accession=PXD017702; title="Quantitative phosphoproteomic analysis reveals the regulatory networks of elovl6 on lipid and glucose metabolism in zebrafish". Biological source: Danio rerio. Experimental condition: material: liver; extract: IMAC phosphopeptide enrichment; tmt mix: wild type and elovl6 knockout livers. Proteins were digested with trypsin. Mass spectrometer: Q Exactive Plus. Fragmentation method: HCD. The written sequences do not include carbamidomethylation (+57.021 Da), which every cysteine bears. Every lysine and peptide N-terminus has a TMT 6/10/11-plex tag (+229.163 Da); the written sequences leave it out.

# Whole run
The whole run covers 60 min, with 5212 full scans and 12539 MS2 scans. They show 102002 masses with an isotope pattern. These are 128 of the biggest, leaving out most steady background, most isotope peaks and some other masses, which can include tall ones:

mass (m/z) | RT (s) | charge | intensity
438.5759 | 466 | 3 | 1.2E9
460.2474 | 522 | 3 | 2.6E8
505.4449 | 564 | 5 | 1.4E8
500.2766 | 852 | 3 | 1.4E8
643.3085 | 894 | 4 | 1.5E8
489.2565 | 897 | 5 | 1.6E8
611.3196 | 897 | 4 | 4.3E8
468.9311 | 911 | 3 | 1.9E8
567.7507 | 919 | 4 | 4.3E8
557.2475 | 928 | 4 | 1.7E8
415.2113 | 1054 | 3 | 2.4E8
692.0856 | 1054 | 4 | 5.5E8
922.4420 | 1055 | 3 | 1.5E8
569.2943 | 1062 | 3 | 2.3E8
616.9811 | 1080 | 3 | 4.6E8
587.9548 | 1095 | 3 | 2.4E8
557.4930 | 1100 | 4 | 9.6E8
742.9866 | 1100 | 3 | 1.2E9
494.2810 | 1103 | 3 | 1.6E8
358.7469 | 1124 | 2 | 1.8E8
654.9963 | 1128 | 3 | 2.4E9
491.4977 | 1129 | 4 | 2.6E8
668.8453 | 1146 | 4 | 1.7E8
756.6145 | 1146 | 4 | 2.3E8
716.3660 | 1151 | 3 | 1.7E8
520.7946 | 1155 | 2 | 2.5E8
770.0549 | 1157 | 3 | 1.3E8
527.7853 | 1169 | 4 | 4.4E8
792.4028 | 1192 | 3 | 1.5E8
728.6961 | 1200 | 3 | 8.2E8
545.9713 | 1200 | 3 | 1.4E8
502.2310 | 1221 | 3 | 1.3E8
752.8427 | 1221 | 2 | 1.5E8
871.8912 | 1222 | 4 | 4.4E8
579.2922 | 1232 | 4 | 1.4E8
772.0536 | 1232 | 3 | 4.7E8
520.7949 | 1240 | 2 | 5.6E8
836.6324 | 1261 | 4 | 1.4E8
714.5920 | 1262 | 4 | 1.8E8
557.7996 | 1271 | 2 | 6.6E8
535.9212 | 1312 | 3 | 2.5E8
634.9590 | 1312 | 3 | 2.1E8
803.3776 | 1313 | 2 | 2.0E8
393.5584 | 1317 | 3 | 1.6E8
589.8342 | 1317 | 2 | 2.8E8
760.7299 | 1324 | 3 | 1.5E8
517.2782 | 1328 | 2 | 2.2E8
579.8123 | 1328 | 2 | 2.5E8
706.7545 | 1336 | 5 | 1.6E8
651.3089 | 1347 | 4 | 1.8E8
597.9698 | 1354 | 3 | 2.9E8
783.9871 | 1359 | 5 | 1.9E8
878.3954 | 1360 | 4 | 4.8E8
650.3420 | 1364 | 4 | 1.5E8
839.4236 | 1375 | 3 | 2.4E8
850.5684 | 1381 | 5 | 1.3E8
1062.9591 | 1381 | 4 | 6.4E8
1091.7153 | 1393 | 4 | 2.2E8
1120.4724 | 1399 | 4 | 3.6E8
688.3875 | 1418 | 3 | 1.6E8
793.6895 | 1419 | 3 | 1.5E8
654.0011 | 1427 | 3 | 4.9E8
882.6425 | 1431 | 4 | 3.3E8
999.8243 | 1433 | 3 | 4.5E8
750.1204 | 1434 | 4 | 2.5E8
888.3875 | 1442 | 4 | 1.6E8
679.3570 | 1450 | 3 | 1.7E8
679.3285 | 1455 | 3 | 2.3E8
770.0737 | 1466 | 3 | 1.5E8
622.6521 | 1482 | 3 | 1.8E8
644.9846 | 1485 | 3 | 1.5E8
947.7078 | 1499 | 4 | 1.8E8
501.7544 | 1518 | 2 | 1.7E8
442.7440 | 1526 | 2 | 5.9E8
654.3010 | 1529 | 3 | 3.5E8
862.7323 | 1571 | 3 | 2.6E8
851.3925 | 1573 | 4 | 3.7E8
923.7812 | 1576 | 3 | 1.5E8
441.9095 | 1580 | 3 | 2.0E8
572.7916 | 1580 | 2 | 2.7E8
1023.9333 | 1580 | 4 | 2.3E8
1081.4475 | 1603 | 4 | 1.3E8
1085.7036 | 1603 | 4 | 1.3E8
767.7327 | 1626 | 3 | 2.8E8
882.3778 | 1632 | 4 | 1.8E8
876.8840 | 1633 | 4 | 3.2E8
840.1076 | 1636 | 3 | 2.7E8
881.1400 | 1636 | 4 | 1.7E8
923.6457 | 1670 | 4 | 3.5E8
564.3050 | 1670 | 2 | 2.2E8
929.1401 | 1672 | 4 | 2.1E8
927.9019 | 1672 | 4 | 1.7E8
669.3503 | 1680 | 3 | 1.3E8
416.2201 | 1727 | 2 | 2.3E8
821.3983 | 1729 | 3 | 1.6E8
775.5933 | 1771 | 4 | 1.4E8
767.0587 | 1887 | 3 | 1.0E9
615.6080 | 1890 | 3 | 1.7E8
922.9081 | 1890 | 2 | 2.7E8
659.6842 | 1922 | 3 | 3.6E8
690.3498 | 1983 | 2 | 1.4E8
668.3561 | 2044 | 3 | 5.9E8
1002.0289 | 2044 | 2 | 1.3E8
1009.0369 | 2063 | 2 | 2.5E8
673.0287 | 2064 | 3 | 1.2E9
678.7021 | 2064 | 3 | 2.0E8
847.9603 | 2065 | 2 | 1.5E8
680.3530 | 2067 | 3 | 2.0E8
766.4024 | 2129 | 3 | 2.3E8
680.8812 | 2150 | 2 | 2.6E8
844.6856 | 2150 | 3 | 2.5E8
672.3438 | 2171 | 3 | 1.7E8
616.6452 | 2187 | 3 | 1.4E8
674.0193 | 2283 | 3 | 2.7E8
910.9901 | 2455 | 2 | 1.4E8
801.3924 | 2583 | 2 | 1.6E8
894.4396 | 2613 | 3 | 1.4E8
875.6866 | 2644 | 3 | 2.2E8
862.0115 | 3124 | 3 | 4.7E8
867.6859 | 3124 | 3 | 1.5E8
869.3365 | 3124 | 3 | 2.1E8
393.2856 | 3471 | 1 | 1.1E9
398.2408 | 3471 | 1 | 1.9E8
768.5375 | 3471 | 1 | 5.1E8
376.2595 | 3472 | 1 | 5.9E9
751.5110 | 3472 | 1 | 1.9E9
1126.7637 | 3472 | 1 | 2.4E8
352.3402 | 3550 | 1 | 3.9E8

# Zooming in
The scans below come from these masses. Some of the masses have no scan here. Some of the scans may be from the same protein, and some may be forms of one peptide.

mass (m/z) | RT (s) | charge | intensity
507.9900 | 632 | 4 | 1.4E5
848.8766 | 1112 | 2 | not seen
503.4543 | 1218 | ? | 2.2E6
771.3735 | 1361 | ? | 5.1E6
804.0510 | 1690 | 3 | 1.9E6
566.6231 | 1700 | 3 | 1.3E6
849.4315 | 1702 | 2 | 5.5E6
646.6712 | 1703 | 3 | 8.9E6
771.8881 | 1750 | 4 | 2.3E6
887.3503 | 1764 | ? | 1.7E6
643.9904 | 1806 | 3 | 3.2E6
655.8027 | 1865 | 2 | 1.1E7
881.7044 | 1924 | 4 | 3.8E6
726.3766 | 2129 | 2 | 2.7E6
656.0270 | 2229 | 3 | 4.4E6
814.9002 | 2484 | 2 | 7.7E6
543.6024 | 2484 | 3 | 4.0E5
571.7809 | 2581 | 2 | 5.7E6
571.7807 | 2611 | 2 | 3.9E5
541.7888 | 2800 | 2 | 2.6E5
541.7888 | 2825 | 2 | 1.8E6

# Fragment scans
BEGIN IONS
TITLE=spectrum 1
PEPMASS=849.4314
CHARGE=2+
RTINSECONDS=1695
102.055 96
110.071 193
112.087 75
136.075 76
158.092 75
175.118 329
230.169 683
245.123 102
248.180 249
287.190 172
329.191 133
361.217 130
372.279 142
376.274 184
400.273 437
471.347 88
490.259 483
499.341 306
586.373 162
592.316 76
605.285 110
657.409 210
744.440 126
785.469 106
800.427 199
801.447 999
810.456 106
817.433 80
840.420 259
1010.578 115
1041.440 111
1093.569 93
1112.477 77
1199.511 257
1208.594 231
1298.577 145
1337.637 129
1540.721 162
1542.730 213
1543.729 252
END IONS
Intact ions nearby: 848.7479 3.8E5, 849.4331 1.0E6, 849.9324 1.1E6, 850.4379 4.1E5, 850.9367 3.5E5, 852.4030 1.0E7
Peptide matches:
  GLVSASYGEDEVSR 99%
From: SAP30-binding protein (sap30bp, F1QJR8)
Fragment ions:
intact tag	230.169
y4	490.259
b2	400.273
y1	175.118
b3	499.341
precursor-H2O++	840.420
y11	1199.511
b10	1208.594
b5	657.409
b1	287.190
b4	586.373
y12	1298.577
a2	372.279
y3	361.217
b11	1337.637
b6	744.440
y9	1041.440
y5	605.285
y2-NH3	245.123
immonium E	102.055
b9	1093.569
a3	471.347
y10	1112.477
immonium Y	136.075
y1-NH3	158.092
immonium R-NH3	112.087

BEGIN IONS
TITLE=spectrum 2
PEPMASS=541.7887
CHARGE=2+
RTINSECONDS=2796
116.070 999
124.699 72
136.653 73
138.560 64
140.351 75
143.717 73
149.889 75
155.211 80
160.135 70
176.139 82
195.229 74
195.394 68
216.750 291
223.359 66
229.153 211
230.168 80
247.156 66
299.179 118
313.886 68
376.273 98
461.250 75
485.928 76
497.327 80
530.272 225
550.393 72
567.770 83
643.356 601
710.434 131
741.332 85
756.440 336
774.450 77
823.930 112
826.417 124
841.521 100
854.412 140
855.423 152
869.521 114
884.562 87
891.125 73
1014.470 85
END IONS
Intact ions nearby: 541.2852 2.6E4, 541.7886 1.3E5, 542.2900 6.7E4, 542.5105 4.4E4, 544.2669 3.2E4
Peptide matches:
  SGSS[Phospho]LLLP 50%
  SGSS[Phospho]ILIP 50%
From: Protein FAM76B (fam76b, Q6PBM7)
Fragment ions under the best match:
y1	116.070
b5-H3PO4	643.356
b6-H3PO4	756.440
b4-H3PO4	530.272
y2	229.153
b6 isotope	855.423
b6	854.412
a6	826.417
b7-H3PO4	869.521
b5	741.332
intact tag	230.168
b3	461.250

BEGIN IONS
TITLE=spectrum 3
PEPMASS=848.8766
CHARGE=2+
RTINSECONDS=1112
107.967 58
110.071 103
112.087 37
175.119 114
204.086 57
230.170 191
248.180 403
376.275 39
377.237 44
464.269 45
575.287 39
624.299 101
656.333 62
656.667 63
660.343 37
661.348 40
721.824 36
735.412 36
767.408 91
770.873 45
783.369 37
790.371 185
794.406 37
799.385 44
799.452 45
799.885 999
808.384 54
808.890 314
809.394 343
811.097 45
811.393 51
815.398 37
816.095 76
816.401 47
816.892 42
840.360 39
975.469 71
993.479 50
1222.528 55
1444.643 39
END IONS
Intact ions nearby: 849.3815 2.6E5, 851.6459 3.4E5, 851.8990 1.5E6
Peptide matches:
  FSCPS[Phospho]PHNQSAR 99%
From: Poly(A) RNA polymerase GLD2 (tent2, Q503I9)
Fragment ions:
precursor-H3PO4++	799.885
y7	809.394
intact tag	230.170
b5-H3PO4	790.371
y1	175.119
immonium H	110.071
b3	624.299
y9-H3PO4	975.469
y11-H3PO4	1222.528
b2	464.269
b1	377.237
y5	575.287
precursor-NH3++	840.360
immonium R-NH3	112.087

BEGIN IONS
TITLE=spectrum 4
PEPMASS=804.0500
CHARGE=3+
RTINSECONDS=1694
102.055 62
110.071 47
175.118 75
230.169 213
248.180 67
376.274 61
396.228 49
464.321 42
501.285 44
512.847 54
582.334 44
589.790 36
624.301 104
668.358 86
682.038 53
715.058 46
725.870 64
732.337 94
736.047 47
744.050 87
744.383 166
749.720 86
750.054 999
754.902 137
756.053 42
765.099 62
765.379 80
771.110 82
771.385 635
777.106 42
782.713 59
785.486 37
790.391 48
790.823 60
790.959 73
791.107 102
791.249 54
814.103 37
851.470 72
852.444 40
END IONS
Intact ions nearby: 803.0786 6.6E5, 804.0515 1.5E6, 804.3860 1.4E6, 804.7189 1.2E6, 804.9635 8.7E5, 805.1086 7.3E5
Peptide matches:
  M[Oxidation]KDTDS[Phospho]EEEIREAFR 80%
  M[Oxidation]KDT[Phospho]DSEEEIREAFR 10%
From: Calmodulin (calm1a, Q6PI52)
Fragment ions under the best match:
precursor-H3PO4+++	771.385
intact tag	230.169
y10-H3PO4++	624.301
y12-H3PO4++	732.337
y1	175.118
immonium E	102.055
precursor-CH4SO+++	782.713
y6++	396.228
y9++	589.790

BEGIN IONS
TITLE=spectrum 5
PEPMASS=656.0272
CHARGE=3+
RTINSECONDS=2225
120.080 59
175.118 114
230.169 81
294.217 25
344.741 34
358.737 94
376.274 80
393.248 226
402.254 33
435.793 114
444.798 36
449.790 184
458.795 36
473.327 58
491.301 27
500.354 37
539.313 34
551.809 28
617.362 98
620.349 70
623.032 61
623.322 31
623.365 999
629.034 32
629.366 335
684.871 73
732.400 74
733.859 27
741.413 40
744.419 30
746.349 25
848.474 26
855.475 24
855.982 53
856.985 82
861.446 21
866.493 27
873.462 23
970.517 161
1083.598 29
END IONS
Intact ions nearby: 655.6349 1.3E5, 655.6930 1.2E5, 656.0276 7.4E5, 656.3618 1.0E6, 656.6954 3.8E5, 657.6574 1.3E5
Peptide matches:
  KES[Phospho]IPEDEIVLR 99%
From: WD and tetratricopeptide repeats 1 (wdtc1, B3DJF2)
Fragment ions:
precursor-H3PO4+++	623.365
b3-H3PO4++	393.248
b4-H3PO4++	449.790
y8	970.517
y1	175.118
b2++	358.737
intact tag	230.169
b8-H3PO4++	684.871
b7-H3PO4++	620.349
b9-H3PO4++	741.413
y4	500.354
y6	744.419
y9	1083.598
b8++	733.859
b1++	294.217
a3	855.475
y7	873.462

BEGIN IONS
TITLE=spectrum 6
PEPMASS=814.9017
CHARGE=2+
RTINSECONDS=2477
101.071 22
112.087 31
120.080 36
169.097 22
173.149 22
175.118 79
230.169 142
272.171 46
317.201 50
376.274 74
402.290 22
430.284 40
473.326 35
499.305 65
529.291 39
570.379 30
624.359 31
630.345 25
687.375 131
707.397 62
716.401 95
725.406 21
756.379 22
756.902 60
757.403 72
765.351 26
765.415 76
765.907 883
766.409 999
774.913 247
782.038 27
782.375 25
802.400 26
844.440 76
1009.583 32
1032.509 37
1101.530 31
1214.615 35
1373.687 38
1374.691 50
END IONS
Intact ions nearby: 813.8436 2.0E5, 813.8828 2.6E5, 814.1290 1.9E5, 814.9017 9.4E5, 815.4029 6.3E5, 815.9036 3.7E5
Peptide matches:
  SLS[Phospho]MVDLQEAAR 99%
From: DAB2 interacting protein b isoform X1 (dab2ipb, A5PF31)
Fragment ions:
precursor-H3PO4++ isotope	766.409
precursor-H3PO4++	765.907
intact tag	230.169
y6	687.375
y1	175.118
b6-H3PO4	844.440
b3-H3PO4	499.305
b1	317.201
b2	430.284
y9	1032.509
b9-H3PO4	1214.615
immonium R-NH3	112.087
y10-H3PO4	1101.530
y7	802.400
b4-H3PO4	630.345
a2	402.290
immonium Q	101.071

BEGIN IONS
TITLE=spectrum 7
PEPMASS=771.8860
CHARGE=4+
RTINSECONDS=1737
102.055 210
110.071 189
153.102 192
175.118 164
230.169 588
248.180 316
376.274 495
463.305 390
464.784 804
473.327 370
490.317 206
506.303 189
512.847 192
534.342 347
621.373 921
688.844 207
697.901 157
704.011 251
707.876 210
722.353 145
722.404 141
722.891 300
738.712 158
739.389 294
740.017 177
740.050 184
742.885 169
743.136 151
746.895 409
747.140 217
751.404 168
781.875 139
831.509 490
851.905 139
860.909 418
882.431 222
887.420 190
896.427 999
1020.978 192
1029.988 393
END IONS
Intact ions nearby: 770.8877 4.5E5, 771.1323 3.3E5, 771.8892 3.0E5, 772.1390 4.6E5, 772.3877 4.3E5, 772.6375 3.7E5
Peptide matches:
  NECEDAAKGEASAPST[Phospho]PPISASK 80%
  NECEDAAKGEASAPS[Phospho]TPPISASK 15%
From: 5'-AMP-activated protein kinase catalytic subunit alpha-1 (prkaa1, A5WUM0)
Fragment ions under the best match:
b13++	896.427
y4	621.373
y7++	464.784
intact tag	230.169
y1	376.274
y6	831.509
b12++	860.909
b16-H3PO4++	1029.988
y2	463.305
y3	534.342
immonium E	102.055
b8++	688.844
b13-H2O++	887.420
y8-H3PO4++	506.303
b10++	781.875
b12-H2O++	851.905

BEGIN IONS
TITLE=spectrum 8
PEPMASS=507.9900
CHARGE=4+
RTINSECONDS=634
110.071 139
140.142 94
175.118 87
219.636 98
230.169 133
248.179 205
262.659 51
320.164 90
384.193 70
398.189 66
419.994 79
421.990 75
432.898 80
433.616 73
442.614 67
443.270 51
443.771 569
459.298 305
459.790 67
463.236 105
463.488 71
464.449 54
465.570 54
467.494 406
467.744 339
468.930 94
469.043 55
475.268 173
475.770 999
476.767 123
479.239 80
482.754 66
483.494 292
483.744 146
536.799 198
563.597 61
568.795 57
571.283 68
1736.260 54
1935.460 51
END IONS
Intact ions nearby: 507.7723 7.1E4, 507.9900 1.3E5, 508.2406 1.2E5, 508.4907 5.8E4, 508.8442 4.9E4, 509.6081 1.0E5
Peptide matches: no confident match

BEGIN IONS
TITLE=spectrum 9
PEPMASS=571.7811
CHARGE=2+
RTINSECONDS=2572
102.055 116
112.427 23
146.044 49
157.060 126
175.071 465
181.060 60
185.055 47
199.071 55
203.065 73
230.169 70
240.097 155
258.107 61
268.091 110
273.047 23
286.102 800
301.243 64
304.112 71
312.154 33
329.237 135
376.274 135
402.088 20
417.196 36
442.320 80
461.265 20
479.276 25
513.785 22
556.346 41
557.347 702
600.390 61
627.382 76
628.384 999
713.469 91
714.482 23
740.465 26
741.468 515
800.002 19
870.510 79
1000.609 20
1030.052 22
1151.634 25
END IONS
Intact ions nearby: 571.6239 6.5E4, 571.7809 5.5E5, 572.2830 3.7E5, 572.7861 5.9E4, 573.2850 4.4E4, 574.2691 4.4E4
Peptide matches:
  VLDALES[Phospho]S 65%
  VLDALESS[Phospho] 35%
From: TBC1 domain family member 23 (tbc1d23, Q7SXV1)
Fragment ions under the best match:
b4	628.384
b3	557.347
b5	741.468
y2-H3PO4	175.071
b1	329.237
immonium E	102.055
a5	713.469
b2	442.320
b6	870.510
y3-H3PO4	304.112
intact tag	230.169
a1	301.243
a4	600.390
y4-H3PO4	417.196
y2	273.047
y3	402.088

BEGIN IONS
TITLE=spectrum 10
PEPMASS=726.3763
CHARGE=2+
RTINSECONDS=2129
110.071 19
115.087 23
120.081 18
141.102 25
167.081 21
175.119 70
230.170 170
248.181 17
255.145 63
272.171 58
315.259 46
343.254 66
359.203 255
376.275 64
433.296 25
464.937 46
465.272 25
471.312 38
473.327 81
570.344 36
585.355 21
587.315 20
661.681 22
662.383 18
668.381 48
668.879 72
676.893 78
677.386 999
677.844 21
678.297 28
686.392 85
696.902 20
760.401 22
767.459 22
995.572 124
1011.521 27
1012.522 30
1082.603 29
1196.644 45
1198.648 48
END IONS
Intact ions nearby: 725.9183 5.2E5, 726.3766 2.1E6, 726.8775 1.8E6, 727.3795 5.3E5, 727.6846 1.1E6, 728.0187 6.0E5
Peptide matches:
  IQNLS[Phospho]LDSPR 99%
From: 182 kDa tankyrase-1-binding protein (tnks1bp1, G1EIL6)
Fragment ions:
precursor-H3PO4++	677.386
y3	359.203
intact tag	230.170
b7-H3PO4	995.572
y1	175.119
b1	343.254
y2-NH3	255.145
y2	272.171
a1	315.259
b2	471.312
y9-H3PO4 isotope	1012.522
b8-H3PO4	1082.603
y9-H3PO4	1011.521
b5-H3PO4	767.459
b3	585.355
y5	587.315

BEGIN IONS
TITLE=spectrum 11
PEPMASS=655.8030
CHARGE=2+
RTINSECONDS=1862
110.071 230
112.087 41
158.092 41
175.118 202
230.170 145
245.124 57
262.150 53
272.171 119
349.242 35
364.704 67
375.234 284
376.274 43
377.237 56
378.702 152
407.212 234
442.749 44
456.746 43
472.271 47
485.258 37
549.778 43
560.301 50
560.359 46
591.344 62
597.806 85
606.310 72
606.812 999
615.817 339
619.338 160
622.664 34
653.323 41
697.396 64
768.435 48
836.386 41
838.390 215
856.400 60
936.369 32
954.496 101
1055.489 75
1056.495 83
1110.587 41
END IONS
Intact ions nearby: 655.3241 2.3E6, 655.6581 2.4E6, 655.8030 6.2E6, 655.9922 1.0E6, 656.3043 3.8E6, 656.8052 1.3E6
Peptide matches:
  FNS[Phospho]YDISR 99%
From: DENN domain-containing protein 5A isoform X1 (dennd5a, A0A8M3B1L1)
Fragment ions:
precursor-H3PO4++	606.812
y3	375.234
b5-H3PO4	838.390
y1	175.118
intact tag	230.170
y2-NH3	245.124
b1	377.237
y2	262.150
b3-H3PO4	560.301
y7-H3PO4	836.386
y1-NH3	158.092
immonium R-NH3	112.087
y5	653.323
a1	349.242
b5	936.369

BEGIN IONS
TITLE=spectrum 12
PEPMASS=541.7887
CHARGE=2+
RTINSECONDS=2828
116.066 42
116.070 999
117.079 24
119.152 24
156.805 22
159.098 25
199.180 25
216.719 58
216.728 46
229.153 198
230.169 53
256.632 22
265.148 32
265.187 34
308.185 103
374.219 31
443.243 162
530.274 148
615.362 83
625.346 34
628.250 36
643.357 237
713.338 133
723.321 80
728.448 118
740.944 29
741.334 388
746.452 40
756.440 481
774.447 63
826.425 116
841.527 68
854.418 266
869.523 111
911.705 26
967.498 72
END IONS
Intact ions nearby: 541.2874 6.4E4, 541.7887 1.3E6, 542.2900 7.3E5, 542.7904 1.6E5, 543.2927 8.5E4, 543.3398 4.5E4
Peptide matches:
  SGS[Phospho]SLLLP 50%
  SGS[Phospho]SILIP 50%
From: Protein FAM76B (fam76b, Q6PBM7)
Fragment ions under the best match:
y1	116.070
b6-H3PO4	756.440
b5	741.334
b6	854.418
b5-H3PO4	643.357
y2	229.153
b3-H3PO4	443.243
b4-H3PO4	530.274
a5	713.338
a6	826.425
b7-H3PO4	869.523
b5-H2O	723.321
b7	967.498
intact tag	230.169
b4	628.250
b2	374.219

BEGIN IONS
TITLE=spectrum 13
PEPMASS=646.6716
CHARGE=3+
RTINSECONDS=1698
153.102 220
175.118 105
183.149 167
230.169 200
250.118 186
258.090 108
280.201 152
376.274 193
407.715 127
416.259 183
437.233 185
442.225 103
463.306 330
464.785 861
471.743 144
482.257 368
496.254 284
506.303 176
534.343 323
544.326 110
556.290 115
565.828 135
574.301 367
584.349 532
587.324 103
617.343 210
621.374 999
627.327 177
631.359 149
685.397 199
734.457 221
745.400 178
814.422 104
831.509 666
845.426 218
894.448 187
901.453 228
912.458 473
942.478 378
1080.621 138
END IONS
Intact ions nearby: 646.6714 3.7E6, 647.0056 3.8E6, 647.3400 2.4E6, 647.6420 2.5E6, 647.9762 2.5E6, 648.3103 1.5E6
Peptide matches:
  GEASAPST[Phospho]PPISASK 60%
  GEASAPS[Phospho]TPPISASK 35%
From: 5'-AMP-activated protein kinase catalytic subunit alpha-1 (prkaa1, A5WUM0)
Fragment ions under the best match:
y4	621.374
y7++	464.785
y6	831.509
b8-H3PO4	912.458
b4	574.301
y2	463.306
y3	534.343
y5	734.457
intact tag	230.169
y1	376.274
y6++	416.259
b5-H2O	627.327
y8-H3PO4++	506.303
b4-H2O	556.290

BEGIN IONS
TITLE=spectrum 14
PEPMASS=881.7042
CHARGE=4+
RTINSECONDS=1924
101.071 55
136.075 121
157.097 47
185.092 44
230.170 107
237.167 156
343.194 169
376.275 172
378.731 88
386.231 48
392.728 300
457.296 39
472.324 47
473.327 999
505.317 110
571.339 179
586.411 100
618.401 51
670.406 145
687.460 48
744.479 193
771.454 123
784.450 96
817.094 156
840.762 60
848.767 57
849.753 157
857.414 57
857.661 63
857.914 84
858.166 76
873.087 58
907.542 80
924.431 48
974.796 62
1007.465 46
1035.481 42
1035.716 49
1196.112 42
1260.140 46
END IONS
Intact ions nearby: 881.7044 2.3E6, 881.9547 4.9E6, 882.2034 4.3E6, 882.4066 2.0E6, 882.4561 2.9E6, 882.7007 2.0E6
Peptide matches:
  RTES[Phospho]VPSGINNQVERPAESQQYGTLPK 75%
  RT[Phospho]ESVPSGINNQVERPAESQQYGTLPK 15%
From: non-specific serine/threonine protein kinase (ksr1b, A0AB32T8U5)
Fragment ions under the best match:
y2	473.327
b5-H3PO4++	392.728
y5	744.479
y1	376.275
b4-H3PO4++	343.194
y2++	237.167
immonium Y	136.075
intact tag	230.170
y3	586.411
b5-H3PO4	784.450
y6	907.542
b21+++	873.087
immonium Q	101.071
y4	687.460
int(PS-CO)	157.097
b21-H3PO4++	1260.140
int(PS)	185.092
b20-H3PO4++	1196.112

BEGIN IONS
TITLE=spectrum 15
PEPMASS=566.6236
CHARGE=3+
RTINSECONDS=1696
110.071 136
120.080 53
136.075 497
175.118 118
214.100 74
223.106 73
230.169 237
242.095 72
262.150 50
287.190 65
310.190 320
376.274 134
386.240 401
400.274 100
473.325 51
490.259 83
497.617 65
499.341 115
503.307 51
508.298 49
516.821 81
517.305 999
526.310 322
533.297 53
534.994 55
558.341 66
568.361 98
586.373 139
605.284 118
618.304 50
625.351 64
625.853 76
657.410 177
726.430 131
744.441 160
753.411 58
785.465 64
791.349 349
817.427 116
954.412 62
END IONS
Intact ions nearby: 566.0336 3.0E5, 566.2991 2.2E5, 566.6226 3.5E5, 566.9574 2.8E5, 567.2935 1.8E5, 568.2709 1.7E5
The same neutral mass as scan 1, at another charge and at about the same time. Shared peaks include scan 1's b2, b3, b4, b5, b6, y1, y4 and y5.
Peptide matches:
  GLVSASYGEDEVSR 99%
From: SAP30-binding protein (sap30bp, F1QJR8)
Fragment ions:
immonium Y	136.075
y7	791.349
intact tag	230.169
b5	657.410
b6	744.441
b4	586.373
b6-H2O	726.430
y5	605.284
y1	175.118
b3	499.341
b2	400.274
b4-H2O	568.361
y4	490.259
b1	287.190
y8	954.412
y2	262.150

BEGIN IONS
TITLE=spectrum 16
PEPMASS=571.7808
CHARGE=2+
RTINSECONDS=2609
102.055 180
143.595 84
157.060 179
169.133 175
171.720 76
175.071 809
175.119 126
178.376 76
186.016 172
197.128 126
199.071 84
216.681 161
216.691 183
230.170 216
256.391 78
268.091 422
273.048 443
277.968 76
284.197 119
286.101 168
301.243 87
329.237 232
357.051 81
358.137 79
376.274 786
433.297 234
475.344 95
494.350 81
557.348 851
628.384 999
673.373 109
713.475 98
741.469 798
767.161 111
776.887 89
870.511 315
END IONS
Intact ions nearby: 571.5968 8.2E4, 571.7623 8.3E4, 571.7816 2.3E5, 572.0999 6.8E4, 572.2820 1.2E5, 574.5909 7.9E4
Peptide matches:
  VLDALESS[Phospho] 60%
  VLDALES[Phospho]S 35%
From: TBC1 domain family member 23 (tbc1d23, Q7SXV1)
Fragment ions under the best match:
b4	628.384
b3	557.348
y2-H3PO4	175.071
b5	741.469
y2	273.048
b6	870.511
b1	329.237
intact tag	230.170
immonium E	102.055
y1	186.016
a5	713.475
a1	301.243

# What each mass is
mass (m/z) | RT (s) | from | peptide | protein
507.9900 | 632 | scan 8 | unknown | -
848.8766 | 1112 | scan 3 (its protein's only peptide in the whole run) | FSCPS[Phospho]PHNQSAR | tent2 (rests on one peptide)
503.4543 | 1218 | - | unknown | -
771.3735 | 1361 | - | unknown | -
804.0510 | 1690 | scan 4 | M[Oxidation]KDTDS[Phospho]EEEIREAFR (site uncertain) | calm1a
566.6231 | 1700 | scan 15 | GLVSASYGEDEVSR | sap30bp
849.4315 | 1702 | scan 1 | GLVSASYGEDEVSR | sap30bp
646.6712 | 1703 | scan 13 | GEASAPST[Phospho]PPISASK (site uncertain) | prkaa1
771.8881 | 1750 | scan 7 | NECEDAAKGEASAPST[Phospho]PPISASK (site uncertain) | prkaa1
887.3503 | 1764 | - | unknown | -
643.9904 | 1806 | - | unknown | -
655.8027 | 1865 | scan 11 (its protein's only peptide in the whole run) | FNS[Phospho]YDISR | dennd5a (rests on one peptide)
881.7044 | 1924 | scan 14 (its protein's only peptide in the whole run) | RTES[Phospho]VPSGINNQVERPAESQQYGTLPK (site uncertain) | ksr1b (rests on one peptide)
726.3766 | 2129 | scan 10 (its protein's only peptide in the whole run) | IQNLS[Phospho]LDSPR | tnks1bp1 (rests on one peptide)
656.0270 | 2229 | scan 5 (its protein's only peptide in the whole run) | KES[Phospho]IPEDEIVLR | wdtc1 (rests on one peptide)
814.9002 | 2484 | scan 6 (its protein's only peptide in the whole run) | SLS[Phospho]MVDLQEAAR | dab2ipb (rests on one peptide)
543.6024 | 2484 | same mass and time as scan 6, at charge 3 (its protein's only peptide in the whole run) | SLS[Phospho]MVDLQEAAR | dab2ipb (rests on one peptide)
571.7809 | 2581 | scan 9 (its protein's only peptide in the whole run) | VLDALES[Phospho]S (site uncertain) | tbc1d23 (rests on one peptide)
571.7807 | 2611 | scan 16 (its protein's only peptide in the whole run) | VLDALESS[Phospho] (site uncertain) | tbc1d23 (rests on one peptide)
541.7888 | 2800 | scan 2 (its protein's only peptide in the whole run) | SGSS[Phospho]LLLP (I or L uncertain) | fam76b (rests on one peptide)
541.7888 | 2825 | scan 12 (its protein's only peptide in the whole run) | SGS[Phospho]SLLLP (I or L uncertain) | fam76b (rests on one peptide)

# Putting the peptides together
- Scans 7 and 13: 2 peptides of 5'-AMP-activated protein kinase catalytic subunit alpha-1 (prkaa1, A5WUM0). These scans cover residues 506-528 of its 573 residues.